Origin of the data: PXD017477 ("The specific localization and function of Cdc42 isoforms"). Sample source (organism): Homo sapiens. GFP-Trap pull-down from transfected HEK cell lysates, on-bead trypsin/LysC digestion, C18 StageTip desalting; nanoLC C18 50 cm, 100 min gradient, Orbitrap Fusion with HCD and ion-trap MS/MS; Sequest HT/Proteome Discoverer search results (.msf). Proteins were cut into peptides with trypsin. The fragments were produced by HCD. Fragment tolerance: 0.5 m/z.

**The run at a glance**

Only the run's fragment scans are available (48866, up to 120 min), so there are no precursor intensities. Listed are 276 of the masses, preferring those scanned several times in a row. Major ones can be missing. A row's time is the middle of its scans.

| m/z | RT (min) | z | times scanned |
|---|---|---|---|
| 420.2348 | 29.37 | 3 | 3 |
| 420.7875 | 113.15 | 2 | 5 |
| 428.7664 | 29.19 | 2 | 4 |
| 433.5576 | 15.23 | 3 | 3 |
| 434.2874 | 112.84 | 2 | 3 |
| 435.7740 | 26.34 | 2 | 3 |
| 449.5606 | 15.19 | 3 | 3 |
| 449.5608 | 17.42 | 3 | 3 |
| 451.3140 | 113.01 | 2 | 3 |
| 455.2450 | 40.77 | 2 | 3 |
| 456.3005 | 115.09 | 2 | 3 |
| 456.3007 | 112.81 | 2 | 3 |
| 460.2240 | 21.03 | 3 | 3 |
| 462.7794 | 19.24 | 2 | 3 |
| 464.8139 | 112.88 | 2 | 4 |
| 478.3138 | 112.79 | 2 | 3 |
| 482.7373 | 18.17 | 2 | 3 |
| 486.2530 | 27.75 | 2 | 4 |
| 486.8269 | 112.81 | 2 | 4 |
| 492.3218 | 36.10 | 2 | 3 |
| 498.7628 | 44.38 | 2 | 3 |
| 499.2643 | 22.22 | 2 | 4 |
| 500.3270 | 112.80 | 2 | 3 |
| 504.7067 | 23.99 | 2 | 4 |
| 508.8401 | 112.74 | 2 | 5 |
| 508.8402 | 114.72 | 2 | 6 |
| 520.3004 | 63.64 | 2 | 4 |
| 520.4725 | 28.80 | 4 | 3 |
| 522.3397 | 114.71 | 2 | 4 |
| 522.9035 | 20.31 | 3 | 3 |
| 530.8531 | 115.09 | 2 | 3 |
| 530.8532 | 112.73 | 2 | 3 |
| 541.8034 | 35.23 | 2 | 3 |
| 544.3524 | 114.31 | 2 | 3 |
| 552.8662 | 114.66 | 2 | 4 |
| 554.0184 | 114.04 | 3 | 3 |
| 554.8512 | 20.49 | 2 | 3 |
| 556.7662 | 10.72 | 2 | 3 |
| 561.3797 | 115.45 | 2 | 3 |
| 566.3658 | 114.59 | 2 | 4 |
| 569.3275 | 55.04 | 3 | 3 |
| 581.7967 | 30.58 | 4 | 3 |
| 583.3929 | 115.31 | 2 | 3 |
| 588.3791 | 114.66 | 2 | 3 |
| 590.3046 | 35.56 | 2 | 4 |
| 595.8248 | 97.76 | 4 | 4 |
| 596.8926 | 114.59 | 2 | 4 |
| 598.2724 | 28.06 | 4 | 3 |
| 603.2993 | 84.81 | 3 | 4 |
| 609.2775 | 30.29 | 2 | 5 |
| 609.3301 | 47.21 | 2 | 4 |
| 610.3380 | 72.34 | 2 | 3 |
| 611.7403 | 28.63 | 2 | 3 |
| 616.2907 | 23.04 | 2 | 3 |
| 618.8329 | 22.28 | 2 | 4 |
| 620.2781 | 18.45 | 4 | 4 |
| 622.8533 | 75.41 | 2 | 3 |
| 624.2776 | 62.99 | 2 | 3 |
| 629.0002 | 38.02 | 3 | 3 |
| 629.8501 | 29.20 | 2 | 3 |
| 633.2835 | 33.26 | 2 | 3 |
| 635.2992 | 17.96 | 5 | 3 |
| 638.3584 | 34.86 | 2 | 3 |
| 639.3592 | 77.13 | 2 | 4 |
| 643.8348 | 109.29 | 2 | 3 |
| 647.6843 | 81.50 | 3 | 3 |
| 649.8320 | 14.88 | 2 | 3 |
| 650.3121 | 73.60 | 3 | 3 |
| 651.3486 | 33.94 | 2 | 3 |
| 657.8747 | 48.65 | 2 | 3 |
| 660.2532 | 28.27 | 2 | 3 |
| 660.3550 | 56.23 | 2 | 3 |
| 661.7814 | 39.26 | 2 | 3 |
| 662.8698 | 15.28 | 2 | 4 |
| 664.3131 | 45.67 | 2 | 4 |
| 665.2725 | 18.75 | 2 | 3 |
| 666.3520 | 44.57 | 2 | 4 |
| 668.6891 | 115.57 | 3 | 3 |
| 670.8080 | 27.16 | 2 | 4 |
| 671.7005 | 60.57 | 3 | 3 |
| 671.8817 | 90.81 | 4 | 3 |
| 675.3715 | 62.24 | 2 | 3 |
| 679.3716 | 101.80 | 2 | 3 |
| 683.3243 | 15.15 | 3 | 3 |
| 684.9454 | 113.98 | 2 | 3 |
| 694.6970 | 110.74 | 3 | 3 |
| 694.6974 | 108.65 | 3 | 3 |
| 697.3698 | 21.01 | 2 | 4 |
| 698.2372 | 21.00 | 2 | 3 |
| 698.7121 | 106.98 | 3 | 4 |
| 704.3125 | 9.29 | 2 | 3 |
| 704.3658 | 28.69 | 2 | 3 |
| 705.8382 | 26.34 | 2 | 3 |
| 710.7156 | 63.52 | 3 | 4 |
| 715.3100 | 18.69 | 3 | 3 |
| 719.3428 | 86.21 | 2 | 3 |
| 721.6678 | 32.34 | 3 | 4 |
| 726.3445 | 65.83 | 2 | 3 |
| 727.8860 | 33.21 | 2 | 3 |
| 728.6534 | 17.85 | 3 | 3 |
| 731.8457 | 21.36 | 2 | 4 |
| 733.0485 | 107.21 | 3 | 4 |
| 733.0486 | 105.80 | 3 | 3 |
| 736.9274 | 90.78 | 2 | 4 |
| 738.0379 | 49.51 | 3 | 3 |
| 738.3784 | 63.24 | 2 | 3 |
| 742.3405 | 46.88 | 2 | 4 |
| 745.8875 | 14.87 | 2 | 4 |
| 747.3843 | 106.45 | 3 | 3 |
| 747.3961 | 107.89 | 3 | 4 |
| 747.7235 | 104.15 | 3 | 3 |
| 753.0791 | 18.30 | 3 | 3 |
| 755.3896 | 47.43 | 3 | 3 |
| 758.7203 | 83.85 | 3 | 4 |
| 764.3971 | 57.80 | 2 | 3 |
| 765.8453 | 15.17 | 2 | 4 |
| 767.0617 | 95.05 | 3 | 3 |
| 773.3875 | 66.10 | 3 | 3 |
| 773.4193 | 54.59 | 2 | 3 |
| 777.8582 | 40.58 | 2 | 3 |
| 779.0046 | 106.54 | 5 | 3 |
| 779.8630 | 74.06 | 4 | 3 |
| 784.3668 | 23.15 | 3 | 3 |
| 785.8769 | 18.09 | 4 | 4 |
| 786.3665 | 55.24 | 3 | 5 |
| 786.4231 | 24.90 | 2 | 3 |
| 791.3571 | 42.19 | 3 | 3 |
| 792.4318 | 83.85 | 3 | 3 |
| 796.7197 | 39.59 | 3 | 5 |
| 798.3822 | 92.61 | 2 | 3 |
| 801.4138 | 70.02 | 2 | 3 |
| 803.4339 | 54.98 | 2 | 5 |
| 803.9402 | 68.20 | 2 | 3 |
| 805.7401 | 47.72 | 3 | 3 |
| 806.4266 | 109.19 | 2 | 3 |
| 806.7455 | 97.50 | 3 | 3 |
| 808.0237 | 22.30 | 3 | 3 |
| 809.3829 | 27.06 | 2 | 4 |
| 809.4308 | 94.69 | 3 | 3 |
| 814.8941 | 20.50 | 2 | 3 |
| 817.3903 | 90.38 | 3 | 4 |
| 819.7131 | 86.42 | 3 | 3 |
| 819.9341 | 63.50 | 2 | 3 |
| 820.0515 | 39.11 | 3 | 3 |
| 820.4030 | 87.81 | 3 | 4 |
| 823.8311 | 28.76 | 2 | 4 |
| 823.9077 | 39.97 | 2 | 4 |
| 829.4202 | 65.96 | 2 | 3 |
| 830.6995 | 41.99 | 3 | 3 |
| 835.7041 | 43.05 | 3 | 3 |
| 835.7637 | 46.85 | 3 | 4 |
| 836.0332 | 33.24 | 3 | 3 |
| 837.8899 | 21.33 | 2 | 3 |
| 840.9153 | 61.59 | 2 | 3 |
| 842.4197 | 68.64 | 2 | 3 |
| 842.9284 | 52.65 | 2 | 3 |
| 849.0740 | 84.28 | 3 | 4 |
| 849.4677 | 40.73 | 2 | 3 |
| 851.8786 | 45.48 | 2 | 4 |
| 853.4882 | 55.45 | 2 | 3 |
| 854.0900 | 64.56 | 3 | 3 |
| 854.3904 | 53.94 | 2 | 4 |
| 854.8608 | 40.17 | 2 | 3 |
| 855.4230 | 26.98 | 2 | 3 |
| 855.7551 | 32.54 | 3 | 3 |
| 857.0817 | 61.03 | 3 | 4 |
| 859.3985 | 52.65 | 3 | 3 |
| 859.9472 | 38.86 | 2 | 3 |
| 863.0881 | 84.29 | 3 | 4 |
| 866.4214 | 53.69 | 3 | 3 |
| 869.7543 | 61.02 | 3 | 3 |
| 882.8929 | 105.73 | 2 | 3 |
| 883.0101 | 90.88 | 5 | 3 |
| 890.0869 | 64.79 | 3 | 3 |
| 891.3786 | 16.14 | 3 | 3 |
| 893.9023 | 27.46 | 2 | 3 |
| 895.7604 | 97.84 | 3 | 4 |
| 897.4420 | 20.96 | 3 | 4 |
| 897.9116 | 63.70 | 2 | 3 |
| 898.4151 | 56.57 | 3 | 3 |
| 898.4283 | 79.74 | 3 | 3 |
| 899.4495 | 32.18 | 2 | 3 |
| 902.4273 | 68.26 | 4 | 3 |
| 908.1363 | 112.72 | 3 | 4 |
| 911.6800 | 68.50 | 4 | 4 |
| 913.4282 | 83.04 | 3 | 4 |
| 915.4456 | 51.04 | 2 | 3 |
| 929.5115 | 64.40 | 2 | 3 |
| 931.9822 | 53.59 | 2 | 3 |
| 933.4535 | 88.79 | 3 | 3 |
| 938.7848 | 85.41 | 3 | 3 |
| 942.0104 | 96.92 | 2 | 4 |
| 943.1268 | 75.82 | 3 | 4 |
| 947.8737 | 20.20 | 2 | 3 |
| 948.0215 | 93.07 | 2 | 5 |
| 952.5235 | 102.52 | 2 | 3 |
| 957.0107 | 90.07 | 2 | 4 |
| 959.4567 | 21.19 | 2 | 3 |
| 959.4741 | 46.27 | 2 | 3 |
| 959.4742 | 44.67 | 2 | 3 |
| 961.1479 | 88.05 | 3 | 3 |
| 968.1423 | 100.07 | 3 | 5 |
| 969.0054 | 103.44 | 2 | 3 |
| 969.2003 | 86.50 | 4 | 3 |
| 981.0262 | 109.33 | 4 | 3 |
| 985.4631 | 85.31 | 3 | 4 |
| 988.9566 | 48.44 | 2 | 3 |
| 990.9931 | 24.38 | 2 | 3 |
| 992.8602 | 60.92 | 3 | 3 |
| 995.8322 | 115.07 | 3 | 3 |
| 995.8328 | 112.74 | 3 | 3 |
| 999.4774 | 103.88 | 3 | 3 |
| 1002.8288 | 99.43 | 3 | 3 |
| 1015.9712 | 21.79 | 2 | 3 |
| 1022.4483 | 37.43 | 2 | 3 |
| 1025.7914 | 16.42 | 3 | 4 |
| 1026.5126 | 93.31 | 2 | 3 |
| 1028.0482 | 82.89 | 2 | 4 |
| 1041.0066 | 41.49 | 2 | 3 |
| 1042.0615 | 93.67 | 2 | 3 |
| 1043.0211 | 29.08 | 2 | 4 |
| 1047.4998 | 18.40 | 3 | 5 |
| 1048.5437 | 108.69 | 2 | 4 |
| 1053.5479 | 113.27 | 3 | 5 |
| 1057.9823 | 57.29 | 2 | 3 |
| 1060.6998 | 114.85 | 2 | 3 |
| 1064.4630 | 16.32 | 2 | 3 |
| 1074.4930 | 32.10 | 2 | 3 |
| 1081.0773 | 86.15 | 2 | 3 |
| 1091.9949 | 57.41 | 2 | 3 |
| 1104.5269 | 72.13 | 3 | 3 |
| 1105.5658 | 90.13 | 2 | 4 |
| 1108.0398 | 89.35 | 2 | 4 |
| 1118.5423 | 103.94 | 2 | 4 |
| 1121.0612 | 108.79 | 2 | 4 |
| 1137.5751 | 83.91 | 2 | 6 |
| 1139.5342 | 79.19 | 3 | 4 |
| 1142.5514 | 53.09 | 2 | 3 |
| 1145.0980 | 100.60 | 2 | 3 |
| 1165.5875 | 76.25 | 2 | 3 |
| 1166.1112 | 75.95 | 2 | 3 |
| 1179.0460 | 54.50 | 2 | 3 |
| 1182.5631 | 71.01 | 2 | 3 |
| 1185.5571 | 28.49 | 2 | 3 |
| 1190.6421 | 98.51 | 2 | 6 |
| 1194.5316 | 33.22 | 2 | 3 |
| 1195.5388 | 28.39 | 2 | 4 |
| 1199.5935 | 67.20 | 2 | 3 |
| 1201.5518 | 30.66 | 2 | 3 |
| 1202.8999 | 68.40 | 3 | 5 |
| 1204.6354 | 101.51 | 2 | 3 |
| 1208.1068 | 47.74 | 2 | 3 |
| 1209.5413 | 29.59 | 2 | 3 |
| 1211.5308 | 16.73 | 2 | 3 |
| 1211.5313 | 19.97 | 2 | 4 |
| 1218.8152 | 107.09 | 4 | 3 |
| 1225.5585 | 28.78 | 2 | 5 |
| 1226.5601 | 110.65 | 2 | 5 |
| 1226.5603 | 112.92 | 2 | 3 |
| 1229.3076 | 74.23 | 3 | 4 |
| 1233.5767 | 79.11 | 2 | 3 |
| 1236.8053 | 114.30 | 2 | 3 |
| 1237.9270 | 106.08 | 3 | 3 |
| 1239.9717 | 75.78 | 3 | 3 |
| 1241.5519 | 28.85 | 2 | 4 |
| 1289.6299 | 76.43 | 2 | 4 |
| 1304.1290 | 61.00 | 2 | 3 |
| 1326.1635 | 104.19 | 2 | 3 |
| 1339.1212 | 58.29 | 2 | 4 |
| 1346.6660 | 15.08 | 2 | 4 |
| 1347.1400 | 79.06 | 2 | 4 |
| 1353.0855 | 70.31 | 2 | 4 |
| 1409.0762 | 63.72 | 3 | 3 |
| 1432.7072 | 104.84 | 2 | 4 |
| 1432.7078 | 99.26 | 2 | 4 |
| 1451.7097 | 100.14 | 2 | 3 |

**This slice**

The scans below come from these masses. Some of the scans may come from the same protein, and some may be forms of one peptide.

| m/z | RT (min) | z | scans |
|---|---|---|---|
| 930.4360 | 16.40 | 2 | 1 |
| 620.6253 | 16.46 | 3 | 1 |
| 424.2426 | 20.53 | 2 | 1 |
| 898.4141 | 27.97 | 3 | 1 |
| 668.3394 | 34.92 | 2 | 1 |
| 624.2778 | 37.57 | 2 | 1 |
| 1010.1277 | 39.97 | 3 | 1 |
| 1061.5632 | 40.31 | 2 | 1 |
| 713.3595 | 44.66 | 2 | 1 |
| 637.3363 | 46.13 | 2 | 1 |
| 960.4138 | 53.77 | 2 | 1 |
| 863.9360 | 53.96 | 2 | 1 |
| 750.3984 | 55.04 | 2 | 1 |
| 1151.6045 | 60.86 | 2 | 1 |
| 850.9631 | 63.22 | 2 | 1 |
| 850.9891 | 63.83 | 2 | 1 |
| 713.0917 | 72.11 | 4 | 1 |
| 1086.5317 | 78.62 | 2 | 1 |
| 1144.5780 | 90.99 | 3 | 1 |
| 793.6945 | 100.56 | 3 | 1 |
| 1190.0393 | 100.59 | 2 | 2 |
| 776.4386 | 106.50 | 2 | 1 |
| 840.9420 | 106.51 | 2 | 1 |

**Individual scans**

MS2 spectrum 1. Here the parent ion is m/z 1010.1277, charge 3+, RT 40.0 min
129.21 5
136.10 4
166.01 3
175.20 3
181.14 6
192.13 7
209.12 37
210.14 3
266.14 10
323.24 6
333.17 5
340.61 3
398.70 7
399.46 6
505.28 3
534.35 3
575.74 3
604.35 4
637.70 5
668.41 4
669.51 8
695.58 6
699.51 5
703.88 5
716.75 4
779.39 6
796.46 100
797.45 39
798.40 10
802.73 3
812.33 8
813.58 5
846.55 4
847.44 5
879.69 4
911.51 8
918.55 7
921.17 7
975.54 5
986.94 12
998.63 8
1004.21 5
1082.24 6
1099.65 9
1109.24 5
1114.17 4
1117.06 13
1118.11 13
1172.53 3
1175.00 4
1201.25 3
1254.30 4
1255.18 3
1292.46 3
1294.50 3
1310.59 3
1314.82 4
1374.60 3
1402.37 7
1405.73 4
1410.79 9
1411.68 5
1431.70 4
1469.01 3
Assignment: AHGGPNFMMHSGISQASEYDDPPGLREK
Probability: 90%
Source protein: CCR4-NOT transcription complex subunit 1 (CNOT1, A5YKK6)
Peaks accounted for:
y7	796.46
y7 iso1	797.45
b2	209.12
b21(2+)	1117.06
y27(3+)	986.94
b3	266.14
y26(2+)	1410.79
y8	911.51
b13(2+)	669.51
y7(2+)	398.70
a2	181.14
b4	323.24
y20(2+)	1109.24
y6	699.51
y1-H2O	129.21
y15(2+)	846.55
y12	1405.73
imm(Y)	136.10
y10-NH3	1172.53
b6	534.35

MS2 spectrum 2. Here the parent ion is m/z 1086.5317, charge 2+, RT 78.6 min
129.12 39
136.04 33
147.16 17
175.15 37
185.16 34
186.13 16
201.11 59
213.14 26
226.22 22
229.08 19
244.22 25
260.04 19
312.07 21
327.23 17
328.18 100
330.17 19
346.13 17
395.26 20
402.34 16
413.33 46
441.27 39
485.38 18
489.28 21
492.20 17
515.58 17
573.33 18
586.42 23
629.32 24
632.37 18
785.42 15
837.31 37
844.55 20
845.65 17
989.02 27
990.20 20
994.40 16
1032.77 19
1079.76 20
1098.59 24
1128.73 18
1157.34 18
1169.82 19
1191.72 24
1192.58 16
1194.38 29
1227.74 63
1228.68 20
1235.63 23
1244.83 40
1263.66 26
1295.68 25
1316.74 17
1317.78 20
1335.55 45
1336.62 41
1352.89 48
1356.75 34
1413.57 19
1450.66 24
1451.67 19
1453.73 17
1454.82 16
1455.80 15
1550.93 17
Assignment: KEYAMVDPEDISITELYR
Probability: 90%
Source protein: Dedicator of cytokinesis protein 4 (DOCK4, Q8N1I0)
Peaks accounted for:
y11	1335.55
y11 iso1	1336.62
y1	175.15
b7	837.31
imm(Y)	136.04
y12	1450.66
y12 iso1	1451.67
b4	492.20
y8	994.40

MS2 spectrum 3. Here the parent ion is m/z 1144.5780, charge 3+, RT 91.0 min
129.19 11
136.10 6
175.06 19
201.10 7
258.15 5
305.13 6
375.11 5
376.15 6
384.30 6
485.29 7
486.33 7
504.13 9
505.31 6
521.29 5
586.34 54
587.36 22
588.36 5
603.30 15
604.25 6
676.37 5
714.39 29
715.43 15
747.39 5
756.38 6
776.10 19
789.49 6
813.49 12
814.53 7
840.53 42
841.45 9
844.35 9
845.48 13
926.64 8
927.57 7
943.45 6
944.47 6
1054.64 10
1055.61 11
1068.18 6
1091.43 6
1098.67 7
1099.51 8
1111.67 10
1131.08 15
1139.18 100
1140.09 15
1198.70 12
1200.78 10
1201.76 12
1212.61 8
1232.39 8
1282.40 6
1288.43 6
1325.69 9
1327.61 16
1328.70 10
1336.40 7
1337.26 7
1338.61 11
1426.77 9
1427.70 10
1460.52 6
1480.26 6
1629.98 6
Assignment: NIRENEITGALLPCLDESRFENLGVSSLGER
Probability: 90%
Source protein: Deoxynucleoside triphosphate triphosphohydrolase SAMHD1 (SAMHD1, Q9Y3Z3)
Peaks accounted for:
y15(2+)	840.53
y1	175.06
y14(2+)	776.10
y25(2+)	1338.61
b26-NH3(2+) or b26-H2O(2+)	1427.70
a4	485.29
b10	1098.67
b3	384.30
y27(2+)	1460.52
b6	756.38
y24(2+)	1282.40
y7	747.39

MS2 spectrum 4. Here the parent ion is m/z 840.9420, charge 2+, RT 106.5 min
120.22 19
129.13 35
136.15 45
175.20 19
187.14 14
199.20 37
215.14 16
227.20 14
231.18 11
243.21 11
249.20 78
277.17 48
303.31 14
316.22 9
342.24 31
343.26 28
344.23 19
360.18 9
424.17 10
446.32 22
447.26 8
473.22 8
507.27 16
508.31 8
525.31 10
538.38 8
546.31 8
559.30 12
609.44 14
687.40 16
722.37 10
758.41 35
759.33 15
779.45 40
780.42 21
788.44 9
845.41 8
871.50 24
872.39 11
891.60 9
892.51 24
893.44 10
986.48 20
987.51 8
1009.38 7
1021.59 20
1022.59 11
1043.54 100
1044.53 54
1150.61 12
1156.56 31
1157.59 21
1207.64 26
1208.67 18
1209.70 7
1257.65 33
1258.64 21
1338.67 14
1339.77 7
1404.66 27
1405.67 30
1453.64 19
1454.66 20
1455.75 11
Assignment: YIFTLGDIAQLCPAR
Probability: 90%
Source protein: Condensin-2 complex subunit D3 (NCAPD3, P42695)
Peaks accounted for:
y10	1043.54
a2	249.20
y10 iso1	1044.53
b2	277.17
y7	758.41
y12	1257.65
y11	1156.56
y3	343.26
y13	1404.66
a11	1207.64
y8	871.50
y4	446.32
y12 iso1	1258.64
y11 iso1	1157.59
y9	986.48
y1	175.20
imm(F)	120.22
y6	687.40
b4-H2O	507.27
y7 iso1	759.33
b12	1338.67
y5	559.30
y8 iso1	872.39
b4	525.31
b3	424.17
y4 iso1	447.26
y9 iso1	987.51
b12 iso1	1339.77

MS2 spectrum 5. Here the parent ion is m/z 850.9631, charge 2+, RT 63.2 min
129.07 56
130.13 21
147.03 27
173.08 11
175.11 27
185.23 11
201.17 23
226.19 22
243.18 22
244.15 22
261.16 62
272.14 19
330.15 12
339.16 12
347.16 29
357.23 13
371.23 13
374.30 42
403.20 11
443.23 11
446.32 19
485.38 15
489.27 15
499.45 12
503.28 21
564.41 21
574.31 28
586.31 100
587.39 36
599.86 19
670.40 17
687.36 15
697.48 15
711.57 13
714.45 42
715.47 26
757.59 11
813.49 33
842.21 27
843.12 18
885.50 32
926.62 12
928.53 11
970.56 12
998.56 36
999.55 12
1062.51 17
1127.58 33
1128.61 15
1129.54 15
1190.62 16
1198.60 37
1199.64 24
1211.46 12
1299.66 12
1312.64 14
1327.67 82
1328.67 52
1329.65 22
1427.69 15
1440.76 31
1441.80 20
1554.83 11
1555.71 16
Assignment: SALRELSQIEAELNK
Probability: 99%
Source protein: Nucleoporin NUP188 (NUP188, Q5SRE5)
Peaks accounted for:
b12	1327.67
y2	261.16
y1-H2O	129.07
b12 iso1	1328.67
y3	374.30
b11	1198.60
b9	998.56
b10	1127.58
b8	885.50
b13	1440.76
y5	574.31
parent-H2O(2+)	842.21
y1	147.03
b11 iso1	1199.64
a3 or y2-NH3	244.15
y2-H2O	243.18
y4	503.28
b13 iso1	1441.80
b11(2+)	599.86
b3	272.14
b6	670.40
b10 iso1	1128.61
y3-NH3	357.23
b9 iso1	999.55
a12	1299.66
a9	970.56
b14	1554.83
b8(2+)	443.23

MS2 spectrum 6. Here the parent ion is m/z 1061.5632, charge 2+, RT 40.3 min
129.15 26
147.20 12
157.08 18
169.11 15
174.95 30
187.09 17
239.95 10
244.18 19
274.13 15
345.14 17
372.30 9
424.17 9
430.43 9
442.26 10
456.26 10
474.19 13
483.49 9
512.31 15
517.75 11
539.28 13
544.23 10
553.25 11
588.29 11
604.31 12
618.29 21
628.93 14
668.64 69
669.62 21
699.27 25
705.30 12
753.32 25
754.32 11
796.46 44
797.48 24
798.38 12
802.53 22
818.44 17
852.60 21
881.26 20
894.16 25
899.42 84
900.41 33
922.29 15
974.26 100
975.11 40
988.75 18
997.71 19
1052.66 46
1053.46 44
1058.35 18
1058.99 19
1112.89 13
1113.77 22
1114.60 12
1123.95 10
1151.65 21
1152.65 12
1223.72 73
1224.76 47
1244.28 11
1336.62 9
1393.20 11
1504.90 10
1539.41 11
Assignment: RLLEGLSYYKPPSPSSAEK
Probability: 90%
Source protein: Nucleoporin NUP188 (NUP188, Q5SRE5)
Peaks accounted for:
y9	899.42
b10	1223.72
b10 iso1	1224.76
parent-H2O(2+)	1052.66
y9 iso1	900.41
a1 or y1-H2O	129.15
y8	802.53
y6	618.29
b18(2+)	988.75
b4	512.31
y7	705.30
y1	147.20
b13	1504.90
y12-NH3	1336.62

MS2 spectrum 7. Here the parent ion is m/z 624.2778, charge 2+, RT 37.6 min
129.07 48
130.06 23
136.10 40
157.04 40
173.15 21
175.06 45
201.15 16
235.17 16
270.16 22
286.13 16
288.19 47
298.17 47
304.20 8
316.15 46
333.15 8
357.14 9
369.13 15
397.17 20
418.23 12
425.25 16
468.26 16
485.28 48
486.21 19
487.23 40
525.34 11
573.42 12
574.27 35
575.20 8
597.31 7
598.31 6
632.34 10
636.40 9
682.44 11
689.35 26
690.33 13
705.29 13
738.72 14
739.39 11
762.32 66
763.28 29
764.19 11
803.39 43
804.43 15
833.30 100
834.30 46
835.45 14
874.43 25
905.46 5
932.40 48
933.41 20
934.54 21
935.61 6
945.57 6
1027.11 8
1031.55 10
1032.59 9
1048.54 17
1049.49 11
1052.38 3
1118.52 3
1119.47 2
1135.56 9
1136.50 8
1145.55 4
Assignment: ESVGANNENEGK
Probability: 70%
Source protein: Isoform 8 of Dystonin (DST, Q03001-13), if the peptide is right
Peaks accounted for:
y9	932.40
y1-H2O	129.07
a3	288.19
b3-H2O	298.17
b3	316.15
y9 iso1	933.41
y10	1031.55
y3	333.15
y11	1118.52
y11 iso1	1119.47

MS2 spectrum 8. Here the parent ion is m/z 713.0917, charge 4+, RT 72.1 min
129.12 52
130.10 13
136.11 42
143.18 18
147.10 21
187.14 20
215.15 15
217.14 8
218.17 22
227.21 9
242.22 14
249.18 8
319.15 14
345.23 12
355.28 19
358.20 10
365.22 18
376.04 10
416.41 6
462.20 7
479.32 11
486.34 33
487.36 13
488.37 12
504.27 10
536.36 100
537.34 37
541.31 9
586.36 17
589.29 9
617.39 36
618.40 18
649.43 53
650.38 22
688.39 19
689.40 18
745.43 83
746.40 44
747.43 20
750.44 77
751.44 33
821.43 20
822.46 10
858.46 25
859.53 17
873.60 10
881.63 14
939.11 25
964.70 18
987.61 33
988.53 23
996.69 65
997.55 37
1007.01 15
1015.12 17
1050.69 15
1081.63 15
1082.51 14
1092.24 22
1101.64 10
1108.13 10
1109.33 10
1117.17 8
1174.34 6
Assignment: no reliable match

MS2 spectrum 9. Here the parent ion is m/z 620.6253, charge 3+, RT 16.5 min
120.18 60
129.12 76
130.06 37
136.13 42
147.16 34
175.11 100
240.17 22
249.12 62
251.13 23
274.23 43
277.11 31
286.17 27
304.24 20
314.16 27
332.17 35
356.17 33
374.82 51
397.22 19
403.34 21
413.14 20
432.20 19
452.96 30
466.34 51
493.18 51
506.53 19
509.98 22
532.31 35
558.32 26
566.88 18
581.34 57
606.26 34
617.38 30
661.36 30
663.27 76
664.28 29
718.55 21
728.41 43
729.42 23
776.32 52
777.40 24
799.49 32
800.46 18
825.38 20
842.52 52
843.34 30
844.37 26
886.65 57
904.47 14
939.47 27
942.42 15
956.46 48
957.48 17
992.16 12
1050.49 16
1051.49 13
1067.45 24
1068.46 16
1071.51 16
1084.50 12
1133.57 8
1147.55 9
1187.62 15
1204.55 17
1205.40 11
Assignment: DCHHLGIQNNFDYKR
Probability: 90%
Source protein: Deoxynucleoside triphosphate triphosphohydrolase SAMHD1 (SAMHD1, Q9Y3Z3)
Peaks accounted for:
y1	175.11
b6	663.27
imm(F)	120.18
y4	581.34
b7	776.32
y6	842.52
y3	466.34
b4	493.18
y7	956.46
y5	728.41
imm(Y)	136.13
b6(2+)	332.17
b5	606.26
b3	356.17
b8(2+)	452.96
b6 iso1	664.28
y7-NH3	939.47
y2-NH3	286.17
b7 iso1	777.40
y5 iso1	729.42
b9(2+)	509.98
y6-NH3	825.38
b10(2+)	566.88
y7 iso1	957.48
b8	904.47
y8	1084.50

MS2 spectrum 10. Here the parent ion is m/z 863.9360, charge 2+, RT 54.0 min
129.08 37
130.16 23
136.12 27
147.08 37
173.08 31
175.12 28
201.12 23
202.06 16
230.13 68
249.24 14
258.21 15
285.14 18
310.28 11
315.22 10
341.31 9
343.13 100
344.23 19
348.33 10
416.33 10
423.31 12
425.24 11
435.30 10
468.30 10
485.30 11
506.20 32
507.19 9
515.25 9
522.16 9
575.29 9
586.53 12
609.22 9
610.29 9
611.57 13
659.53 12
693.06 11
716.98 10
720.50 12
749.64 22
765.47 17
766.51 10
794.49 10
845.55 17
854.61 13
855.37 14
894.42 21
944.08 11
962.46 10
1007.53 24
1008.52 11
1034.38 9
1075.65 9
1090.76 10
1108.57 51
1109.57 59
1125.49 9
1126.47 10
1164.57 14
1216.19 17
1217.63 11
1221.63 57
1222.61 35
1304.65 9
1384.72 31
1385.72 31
Assignment: NDLYITIERGEFEK
Probability: 99%
Source protein: Dedicator of cytokinesis protein 4 (DOCK4, Q8N1I0)
Peaks accounted for:
b3	343.13
b2	230.13
y10	1221.63
y9	1108.57
y1-H2O	129.08
y1	147.08
y10 iso1	1222.61
b4	506.20
y11	1384.72
y11 iso1	1385.72
imm(Y)	136.12
y8	1007.53
y12(2+)	749.64
y7	894.42
y6	765.47
y2-H2O	258.21
y10(2+)	611.57
y3	423.31
b6	720.50
y8 iso1	1008.52
y11(2+)	693.06
b8	962.46
y6 iso1	766.51
a3	315.22
y5	609.22
b4 iso1	507.19
b11	1304.65

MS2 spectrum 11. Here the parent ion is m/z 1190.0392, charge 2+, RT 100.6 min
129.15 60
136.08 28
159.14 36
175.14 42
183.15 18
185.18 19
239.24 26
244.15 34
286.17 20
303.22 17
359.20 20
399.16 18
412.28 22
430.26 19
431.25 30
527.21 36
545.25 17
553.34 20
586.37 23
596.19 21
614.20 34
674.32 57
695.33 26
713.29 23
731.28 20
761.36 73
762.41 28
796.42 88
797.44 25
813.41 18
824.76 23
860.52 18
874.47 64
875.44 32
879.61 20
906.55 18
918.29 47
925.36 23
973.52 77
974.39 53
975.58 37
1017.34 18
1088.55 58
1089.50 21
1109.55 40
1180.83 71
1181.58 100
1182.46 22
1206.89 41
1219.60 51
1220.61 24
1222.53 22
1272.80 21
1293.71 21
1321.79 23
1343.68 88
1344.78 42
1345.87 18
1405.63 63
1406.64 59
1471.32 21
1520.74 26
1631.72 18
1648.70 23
Assignment: EGGWDSVQDWMDVLSGGEKQR
Probability: 99%
Source protein: ATP-binding cassette sub-family D member 3 (ABCD3, P28288)
Peaks accounted for:
y9	973.52
y7	761.36
parent-H2O(2+)	1180.83
y8	874.47
y12	1405.63
y12 iso1	1406.64
y10	1088.55
y6	674.32
y11	1219.60
y16(2+)	918.29
y1	175.14
b5-H2O	527.21
b3	244.15
b6-H2O	614.20
y8 iso1	875.44
y3	431.25
y7 iso1	762.41
y13	1520.74
y11 iso1	1220.61
y14	1648.70
b7-H2O	713.29
b4-H2O	412.28
y10 iso1	1089.50
y2-NH3	286.17
b7	731.28
b4	430.26
y14-NH3	1631.72
y2	303.22
b5	545.25

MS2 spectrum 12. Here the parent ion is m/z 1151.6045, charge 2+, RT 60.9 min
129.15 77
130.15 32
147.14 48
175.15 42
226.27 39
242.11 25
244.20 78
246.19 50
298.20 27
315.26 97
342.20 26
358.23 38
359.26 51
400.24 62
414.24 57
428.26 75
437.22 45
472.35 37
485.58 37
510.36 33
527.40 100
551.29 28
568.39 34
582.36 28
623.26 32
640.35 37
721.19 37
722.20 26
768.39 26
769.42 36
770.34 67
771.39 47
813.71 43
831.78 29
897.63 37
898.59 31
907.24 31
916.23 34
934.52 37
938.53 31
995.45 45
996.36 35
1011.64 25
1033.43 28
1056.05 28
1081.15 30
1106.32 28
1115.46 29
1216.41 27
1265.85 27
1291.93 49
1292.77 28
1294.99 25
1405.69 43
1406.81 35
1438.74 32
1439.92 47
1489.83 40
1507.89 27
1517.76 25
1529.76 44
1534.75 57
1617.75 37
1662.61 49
Assignment: LSNIVLKENGTGNMDEDLLVK
Probability: 99%
Source protein: Condensin-2 complex subunit D3 (NCAPD3, P42695)
Peaks accounted for:
b5	527.40
b3	315.26
y1-H2O	129.15
b4	428.26
a4	400.24
y14	1534.75
y3	359.26
y2	246.19
y1	147.14
y13	1405.69
b6	640.35
b8	897.63
y4	472.35
y13 iso1	1406.81
b5-NH3	510.36
y15(2+)	831.78
b3-NH3	298.20
y3-NH3	342.20
b9	1011.64
y14-NH3	1517.76

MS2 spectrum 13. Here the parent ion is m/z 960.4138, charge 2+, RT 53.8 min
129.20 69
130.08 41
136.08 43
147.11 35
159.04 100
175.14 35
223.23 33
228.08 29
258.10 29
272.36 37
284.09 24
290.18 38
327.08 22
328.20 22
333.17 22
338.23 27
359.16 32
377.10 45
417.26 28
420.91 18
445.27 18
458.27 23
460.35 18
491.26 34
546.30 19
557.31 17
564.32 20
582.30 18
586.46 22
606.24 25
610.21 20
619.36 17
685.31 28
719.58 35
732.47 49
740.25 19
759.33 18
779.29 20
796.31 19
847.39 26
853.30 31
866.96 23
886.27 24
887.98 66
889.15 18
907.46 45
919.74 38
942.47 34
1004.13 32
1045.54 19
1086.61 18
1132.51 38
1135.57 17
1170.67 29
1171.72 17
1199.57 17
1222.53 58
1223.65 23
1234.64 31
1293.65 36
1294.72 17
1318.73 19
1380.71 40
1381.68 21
Assignment: WCSYSASNNSTIDSAWK
Probability: 90%
Source protein: E3 ubiquitin-protein ligase HUWE1 (HUWE1, Q7Z6Z7)
Peaks accounted for:
y1-H2O	129.20
y11	1222.53
y8	907.46
b3	377.10
imm(Y)	136.08
y13	1380.71
b2	290.18
y12	1293.65
y1	147.11
y4	491.26
b3-H2O	359.16
y5	606.24
y11 iso1	1223.65
y2	333.17
y13 iso1	1381.68
b5-NH3	610.21
y8-H2O(2+)	445.27
y12 iso1	1294.72
y10	1135.57

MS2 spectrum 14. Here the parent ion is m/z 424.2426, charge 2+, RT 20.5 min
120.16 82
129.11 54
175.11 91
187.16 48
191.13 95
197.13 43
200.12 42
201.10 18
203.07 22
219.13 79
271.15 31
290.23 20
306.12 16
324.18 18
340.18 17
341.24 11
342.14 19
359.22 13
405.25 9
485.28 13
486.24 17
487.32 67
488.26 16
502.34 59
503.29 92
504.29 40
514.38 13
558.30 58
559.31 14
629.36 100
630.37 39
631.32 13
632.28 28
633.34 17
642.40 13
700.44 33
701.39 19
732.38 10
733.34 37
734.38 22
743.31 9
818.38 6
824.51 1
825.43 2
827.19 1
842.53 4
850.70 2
Assignment: FAAPTRGK
Probability: 99%
Source protein: RING finger protein 150 (RNF150, Q9ULK6)
Peaks accounted for:
y6	629.36
a2	191.13
b2	219.13
y5	558.30
y1-H2O	129.11
y6 iso1	630.37
y7	700.44
b3	290.23
b7	701.39
y5 iso1	559.31
a4	359.22

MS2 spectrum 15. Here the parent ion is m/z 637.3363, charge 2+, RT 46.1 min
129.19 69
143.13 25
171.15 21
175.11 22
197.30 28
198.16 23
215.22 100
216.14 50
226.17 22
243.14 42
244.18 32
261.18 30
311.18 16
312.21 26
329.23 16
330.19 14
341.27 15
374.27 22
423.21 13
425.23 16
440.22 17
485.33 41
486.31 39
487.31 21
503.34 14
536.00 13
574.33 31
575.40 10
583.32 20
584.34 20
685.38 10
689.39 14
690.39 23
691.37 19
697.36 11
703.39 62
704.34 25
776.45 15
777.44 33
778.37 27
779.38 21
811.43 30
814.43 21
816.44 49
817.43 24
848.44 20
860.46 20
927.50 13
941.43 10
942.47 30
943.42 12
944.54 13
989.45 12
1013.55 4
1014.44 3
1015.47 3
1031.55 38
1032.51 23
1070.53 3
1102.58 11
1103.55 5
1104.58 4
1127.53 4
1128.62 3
Compared with scan 5, the neutral mass is about 427.25 Da lighter. Recurring here: scan 5's y2, y3, y4 and y5. Moved by the same mass: that scan's b6 to 243.14 (b2 here), b14 to 1127.53 (b10 here).
Assignment: ELSQIEAELNK
Probability: 99%
Source protein: Nucleoporin NUP188 (NUP188, Q5SRE5)
Peaks accounted for:
a2	215.22
y1-H2O	129.19
y6	703.39
y7	816.44
b2	243.14
y9	1031.55
y5	574.33
y2	261.18
b3-H2O	312.21
y6 iso1	704.34
y7 iso1	817.43
y9 iso1	1032.51
y3	374.27
b4-H2O	440.22
y4	503.34
b3	330.19
y8	944.54
y8-NH3	927.50
y6-H2O	685.38
y5 iso1	575.40
b10	1127.53
b10 iso1	1128.62

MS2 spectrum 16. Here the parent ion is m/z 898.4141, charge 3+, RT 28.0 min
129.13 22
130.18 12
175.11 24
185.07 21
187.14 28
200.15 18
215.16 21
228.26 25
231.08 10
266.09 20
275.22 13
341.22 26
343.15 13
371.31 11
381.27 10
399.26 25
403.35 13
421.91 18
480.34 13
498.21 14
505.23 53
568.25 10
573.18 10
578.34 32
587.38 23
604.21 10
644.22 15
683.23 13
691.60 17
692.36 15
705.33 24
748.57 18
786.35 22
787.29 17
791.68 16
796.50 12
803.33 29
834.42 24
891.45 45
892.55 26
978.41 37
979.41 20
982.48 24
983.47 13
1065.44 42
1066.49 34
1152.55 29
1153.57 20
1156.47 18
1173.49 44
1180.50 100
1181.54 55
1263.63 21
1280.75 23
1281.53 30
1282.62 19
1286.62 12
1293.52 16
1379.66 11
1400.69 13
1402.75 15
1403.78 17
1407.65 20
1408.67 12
Assignment: QTSNRSEPSGEINIDSSGETVGSGER
Probability: 99%
Source protein: Condensin-2 complex subunit D3 (NCAPD3, P42695)
Peaks accounted for:
y12	1180.50
y12 iso1	1181.54
y5	505.23
y9	891.45
b11	1173.49
y11	1065.44
y10	978.41
y11 iso1	1066.49
b7	803.33
y9 iso1	892.55
y1	175.11
y8	834.42
y7	705.33
b11(2+) or b5	587.38
b7-NH3	786.35
y10 iso1	979.41
y14	1407.65
b14-H2O(2+)	748.57
b11-NH3	1156.47
y13	1293.52
y3-H2O	343.15
b13	1400.69
y14 iso1	1408.67
b12	1286.62
y6	604.21

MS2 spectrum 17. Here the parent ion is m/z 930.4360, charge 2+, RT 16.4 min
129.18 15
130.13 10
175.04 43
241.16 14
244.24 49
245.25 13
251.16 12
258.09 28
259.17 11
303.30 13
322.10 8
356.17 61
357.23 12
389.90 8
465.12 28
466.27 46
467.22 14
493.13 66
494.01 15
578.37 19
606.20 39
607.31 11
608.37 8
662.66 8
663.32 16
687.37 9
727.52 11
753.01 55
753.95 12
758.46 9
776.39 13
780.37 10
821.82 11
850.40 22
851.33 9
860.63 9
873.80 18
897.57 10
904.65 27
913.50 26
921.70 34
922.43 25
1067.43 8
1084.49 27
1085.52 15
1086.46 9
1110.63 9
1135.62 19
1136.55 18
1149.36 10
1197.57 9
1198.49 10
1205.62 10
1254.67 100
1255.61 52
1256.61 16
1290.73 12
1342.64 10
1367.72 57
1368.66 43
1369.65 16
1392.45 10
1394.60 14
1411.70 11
Same neutral mass as scan 9, in a different charge state and at about the same time. The peaks in common include that scan's b3, b4, b5, b6, b7, y1, y3 and y8.
Assignment: DCHHLGIQNNFDYKR
Probability: 90%
Source protein: Deoxynucleoside triphosphate triphosphohydrolase SAMHD1 (SAMHD1, Q9Y3Z3)
Peaks accounted for:
y10	1254.67
b4	493.13
b3	356.17
y11	1367.72
y12(2+)	753.01
y10 iso1	1255.61
y3	466.27
y11 iso1	1368.66
y1	175.04
b5	606.20
parent-H2O(2+)	921.70
a4	465.12
y8	1084.49
b6	663.32
b4 iso1	494.01
y8 iso1	1085.52
b12	1394.60
y3 iso1	467.22
y2	303.30
b7	776.39
b3 iso1	357.23
b5 iso1	607.31
y9	1197.57

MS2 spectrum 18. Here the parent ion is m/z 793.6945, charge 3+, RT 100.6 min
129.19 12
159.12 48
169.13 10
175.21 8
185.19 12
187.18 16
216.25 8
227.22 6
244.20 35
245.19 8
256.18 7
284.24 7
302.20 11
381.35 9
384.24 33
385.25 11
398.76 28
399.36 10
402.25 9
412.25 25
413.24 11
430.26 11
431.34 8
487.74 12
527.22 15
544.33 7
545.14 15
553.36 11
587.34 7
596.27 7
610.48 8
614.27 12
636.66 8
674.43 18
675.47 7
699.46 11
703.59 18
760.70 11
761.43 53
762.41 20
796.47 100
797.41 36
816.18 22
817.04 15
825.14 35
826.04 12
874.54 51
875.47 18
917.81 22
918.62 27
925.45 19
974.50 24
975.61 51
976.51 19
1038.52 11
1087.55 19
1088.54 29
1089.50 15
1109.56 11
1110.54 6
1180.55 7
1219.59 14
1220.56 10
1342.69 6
Same neutral mass as scan 11, in a different charge state and at about the same time. The peaks in common include that scan's b4, y1, y3, y6, y7, y8, y11 and y16(2+).
Assignment: EGGWDSVQDWMDVLSGGEKQR
Probability: 99%
Source protein: ATP-binding cassette sub-family D member 3 (ABCD3, P28288)
Peaks accounted for:
y7	761.43
y8	874.54
y17(2+)	975.61
imm(W)	159.12
y14(2+)	825.14
b3	244.20
b4-H2O	412.25
b9	974.50
y16(2+)	917.81
y14-H2O(2+)	816.18
y7 iso1	762.41
y8 iso1	875.47
y6	674.43
y12(2+)	703.59
b2	187.18
b5-H2O	527.22
y10(2+) or b5	545.14
y11	1219.59
b9(2+) or y9(2+)	487.74
b6-H2O	614.27
b4	430.26
b2-H2O	169.13
y11 iso1	1220.56
y7(2+)	381.35
a4	402.25
y1	175.21
y3	431.34
y11(2+)	610.48
y6 iso1	675.47
b3-NH3	227.22

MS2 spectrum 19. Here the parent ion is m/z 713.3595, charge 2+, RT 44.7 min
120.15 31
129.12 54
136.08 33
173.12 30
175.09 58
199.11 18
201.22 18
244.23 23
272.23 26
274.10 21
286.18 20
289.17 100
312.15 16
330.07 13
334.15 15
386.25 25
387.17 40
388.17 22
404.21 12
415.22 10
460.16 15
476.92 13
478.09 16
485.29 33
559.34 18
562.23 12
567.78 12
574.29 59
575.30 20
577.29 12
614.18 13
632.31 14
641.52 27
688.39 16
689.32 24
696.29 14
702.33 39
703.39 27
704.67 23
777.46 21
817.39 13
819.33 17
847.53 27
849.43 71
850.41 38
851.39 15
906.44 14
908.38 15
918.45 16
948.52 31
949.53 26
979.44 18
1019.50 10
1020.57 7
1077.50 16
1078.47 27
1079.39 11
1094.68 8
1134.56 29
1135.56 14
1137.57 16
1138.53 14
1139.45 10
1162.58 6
Assignment: GSFGEVFKGIDNR
Probability: 99%
Source protein: Serine/threonine-protein kinase 24 (STK24, Q9Y6E0) (or a close relative)
Peaks accounted for:
y2	289.17
y7	849.43
y5	574.29
y1	175.09
y3-NH3	387.17
y6	702.33
y7 iso1	850.41
imm(F)	120.15
y8	948.52
y10	1134.56
y11(2+)	641.52
b3-H2O	274.10
y5 iso1	575.30
b5	478.09
b11	1137.57
y9	1077.50
b5-H2O	460.16
y10 iso1	1135.56
a7	696.29
b11 iso1	1138.53
y10(2+)	567.78
b6	577.29
y3	404.21

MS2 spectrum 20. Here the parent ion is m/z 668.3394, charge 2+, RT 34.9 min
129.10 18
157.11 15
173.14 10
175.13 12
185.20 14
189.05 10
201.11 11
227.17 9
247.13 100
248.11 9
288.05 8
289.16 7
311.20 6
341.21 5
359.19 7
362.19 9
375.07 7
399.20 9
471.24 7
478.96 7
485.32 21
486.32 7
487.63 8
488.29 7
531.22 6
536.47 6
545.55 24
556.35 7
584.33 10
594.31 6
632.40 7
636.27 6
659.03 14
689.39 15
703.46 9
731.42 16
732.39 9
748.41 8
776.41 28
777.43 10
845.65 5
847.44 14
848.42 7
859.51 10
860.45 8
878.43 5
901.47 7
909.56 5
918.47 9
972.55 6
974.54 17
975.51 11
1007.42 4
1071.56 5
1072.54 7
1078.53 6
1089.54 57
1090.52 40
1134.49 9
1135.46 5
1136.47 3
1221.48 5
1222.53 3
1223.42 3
Assignment: SRVQLFKDDPM
Probability: 99%
Source protein: Deoxynucleoside triphosphate triphosphohydrolase SAMHD1 (SAMHD1, Q9Y3Z3)
Peaks accounted for:
y2	247.13
b9	1089.54
b9 iso1	1090.52
b8	974.54
b6	731.42
y7-H2O	847.44
b8 iso1	975.51
b5	584.33
b7	859.51
y3	362.19
b2-NH3	227.17
b6 iso1	732.39
a6	703.46
b4	471.24
b9-NH3	1072.54
a5	556.35
b9-H2O	1071.56

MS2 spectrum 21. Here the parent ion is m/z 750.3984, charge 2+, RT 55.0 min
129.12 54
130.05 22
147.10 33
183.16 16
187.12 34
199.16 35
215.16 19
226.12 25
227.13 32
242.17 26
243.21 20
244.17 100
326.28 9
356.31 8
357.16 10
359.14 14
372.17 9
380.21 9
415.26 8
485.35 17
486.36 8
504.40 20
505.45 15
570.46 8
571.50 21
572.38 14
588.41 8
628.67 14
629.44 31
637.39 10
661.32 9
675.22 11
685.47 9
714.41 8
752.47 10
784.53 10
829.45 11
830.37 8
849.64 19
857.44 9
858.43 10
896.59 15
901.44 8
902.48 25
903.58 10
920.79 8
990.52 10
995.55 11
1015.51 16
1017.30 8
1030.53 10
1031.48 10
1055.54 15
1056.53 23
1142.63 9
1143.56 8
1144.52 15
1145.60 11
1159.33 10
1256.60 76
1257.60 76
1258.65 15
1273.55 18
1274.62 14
Assignment: LLEEICNLGRDPK
Probability: 90%
Source protein: E3 ubiquitin-protein ligase HUWE1 (HUWE1, Q7Z6Z7)
Peaks accounted for:
y2	244.17
b11	1256.60
y1-H2O	129.12
a2	199.16
y1	147.10
b2	227.13
y2-H2O	226.12
y8	902.48
y11	1273.55
b4	485.35
y9	1015.51
y10	1144.52
y3	359.14
y11 iso1	1274.62
y10 iso1	1145.60
y8 iso1	903.58
y11(2+)	637.39
y6	685.47
b3	356.31

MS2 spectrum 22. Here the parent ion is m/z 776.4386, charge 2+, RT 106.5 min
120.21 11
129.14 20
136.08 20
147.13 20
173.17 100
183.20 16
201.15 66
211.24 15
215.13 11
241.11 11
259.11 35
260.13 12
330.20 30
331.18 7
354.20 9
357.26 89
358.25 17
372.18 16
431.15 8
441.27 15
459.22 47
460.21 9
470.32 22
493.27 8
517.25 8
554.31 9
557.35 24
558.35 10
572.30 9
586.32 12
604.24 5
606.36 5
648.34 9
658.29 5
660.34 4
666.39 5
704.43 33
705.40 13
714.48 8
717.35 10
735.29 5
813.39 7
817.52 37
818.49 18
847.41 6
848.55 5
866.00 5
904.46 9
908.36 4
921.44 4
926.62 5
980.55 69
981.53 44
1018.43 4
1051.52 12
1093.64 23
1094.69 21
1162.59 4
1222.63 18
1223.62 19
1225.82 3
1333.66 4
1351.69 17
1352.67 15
Assignment: SLEEIYLFSLPIK
Probability: 99%
Source protein: Small ribosomal subunit protein uS5 (RPS2, P15880)
Peaks accounted for:
a2	173.17
y3	357.26
y8	980.55
b2	201.15
b4	459.22
y8 iso1	981.53
y7	817.52
y6	704.43
b3	330.20
y5	557.35
y9	1093.64
y4	470.32
y1-H2O	129.14
y1	147.13
imm(Y)	136.08
y10	1222.63
y7 iso1	818.49
y3 iso1	358.25
y11	1351.69
b2-H2O	183.20
y11 iso1	1352.67
b4-H2O	441.27
y6 iso1	705.40
imm(F)	120.21
y5 iso1	558.35
b6-H2O	717.35
b4 iso1	460.21
b5-H2O	554.31
b5	572.30
a4	431.15
b6	735.29
y11-H2O	1333.66

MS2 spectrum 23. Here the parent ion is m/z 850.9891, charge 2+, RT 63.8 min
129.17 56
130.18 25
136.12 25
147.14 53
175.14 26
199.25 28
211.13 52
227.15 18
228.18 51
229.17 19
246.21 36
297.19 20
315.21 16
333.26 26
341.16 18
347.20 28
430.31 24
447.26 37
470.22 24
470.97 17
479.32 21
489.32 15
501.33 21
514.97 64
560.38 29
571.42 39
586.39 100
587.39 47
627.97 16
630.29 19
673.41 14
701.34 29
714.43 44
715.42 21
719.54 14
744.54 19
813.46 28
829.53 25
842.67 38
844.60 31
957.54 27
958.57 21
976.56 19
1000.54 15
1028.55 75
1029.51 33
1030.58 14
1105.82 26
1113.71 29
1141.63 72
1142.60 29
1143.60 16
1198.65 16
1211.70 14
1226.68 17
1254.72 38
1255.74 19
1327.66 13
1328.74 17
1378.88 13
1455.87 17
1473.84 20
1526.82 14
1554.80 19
Assignment: ARPMSLSTIAILNSVK
Probability: 99%
Source protein: Condensin-2 complex subunit D3 (NCAPD3, P42695)
Peaks accounted for:
b10	1028.55
b11	1141.63
b10(2+)	514.97
y1-H2O	129.17
y1	147.14
b2-NH3	211.13
b2	228.18
b11(2+)	571.42
b12	1254.72
y4	447.26
y2	246.21
b10 iso1	1029.51
b8	844.60
a11	1113.71
b11 iso1	1142.60
y5	560.38
b9	957.54
y3	333.26
y4-NH3	430.31
y14	1473.84
a3	297.19
b15	1554.80
b12 iso1	1255.74
y7	744.54
b14	1455.87
y3-H2O	315.21
b12(2+)	627.97
a10	1000.54
y6	673.41

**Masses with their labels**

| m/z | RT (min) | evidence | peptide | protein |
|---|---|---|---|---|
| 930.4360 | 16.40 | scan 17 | DCHHLGIQNNFDYKR | SAMHD1 |
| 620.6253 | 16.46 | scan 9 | DCHHLGIQNNFDYKR | SAMHD1 |
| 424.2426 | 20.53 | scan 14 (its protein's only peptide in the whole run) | FAAPTRGK | RNF150 (rests on one peptide) |
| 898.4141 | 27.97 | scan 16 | QTSNRSEPSGEINIDSSGETVGSGER | NCAPD3 |
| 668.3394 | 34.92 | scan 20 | SRVQLFKDDPM | SAMHD1 |
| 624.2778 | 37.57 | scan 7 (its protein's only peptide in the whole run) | ESVGANNENEGK (uncertain) | DST, if the peptide is right (rests on one peptide) |
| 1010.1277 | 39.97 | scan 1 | AHGGPNFMMHSGISQASEYDDPPGLREK | CNOT1 |
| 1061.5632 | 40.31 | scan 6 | RLLEGLSYYKPPSPSSAEK | NUP188 |
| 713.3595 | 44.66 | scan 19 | GSFGEVFKGIDNR | STK24 (or a close relative) |
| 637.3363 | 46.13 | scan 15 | ELSQIEAELNK | NUP188 |
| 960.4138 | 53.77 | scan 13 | WCSYSASNNSTIDSAWK | HUWE1 |
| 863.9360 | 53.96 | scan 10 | NDLYITIERGEFEK | DOCK4 |
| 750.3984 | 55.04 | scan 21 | LLEEICNLGRDPK | HUWE1 |
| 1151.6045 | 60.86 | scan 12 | LSNIVLKENGTGNMDEDLLVK | NCAPD3 |
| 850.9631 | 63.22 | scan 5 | SALRELSQIEAELNK | NUP188 |
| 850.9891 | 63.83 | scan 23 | ARPMSLSTIAILNSVK | NCAPD3 |
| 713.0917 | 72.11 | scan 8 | unknown | - |
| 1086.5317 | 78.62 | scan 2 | KEYAMVDPEDISITELYR | DOCK4 |
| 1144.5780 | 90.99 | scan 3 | NIRENEITGALLPCLDESRFENLGVSSLGER | SAMHD1 |
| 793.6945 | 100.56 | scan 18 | EGGWDSVQDWMDVLSGGEKQR | ABCD3 |
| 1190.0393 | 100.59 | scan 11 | EGGWDSVQDWMDVLSGGEKQR | ABCD3 |
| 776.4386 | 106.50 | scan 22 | SLEEIYLFSLPIK | RPS2 |
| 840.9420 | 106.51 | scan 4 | YIFTLGDIAQLCPAR | NCAPD3 |

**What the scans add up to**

- Scans 2 and 10: 2 peptides of Dedicator of cytokinesis protein 4 (DOCK4, Q8N1I0). These scans cover residues 165-182 and 402-415 of its 1966 residues.
- Scans 3, 9, 17 and 20: 3 peptides of Deoxynucleoside triphosphate triphosphohydrolase SAMHD1 (SAMHD1, Q9Y3Z3). These scans cover residues 67-97, 319-333 and 616-626 of its 626 residues.
- Scans 4, 12, 16 and 23: 4 peptides of Condensin-2 complex subunit D3 (NCAPD3, P42695). These scans cover residues 515-540, 835-870 and 1344-1359 of its 1498 residues.
- Scans 5, 6 and 15: 3 peptides of Nucleoporin NUP188 (NUP188, Q5SRE5). These scans cover residues 24-38 and 42-60 of its 1749 residues.
- Scans 13 and 21: 2 peptides of E3 ubiquitin-protein ligase HUWE1 (HUWE1, Q7Z6Z7). These scans cover residues 684-696 and 1627-1643 of its 4374 residues.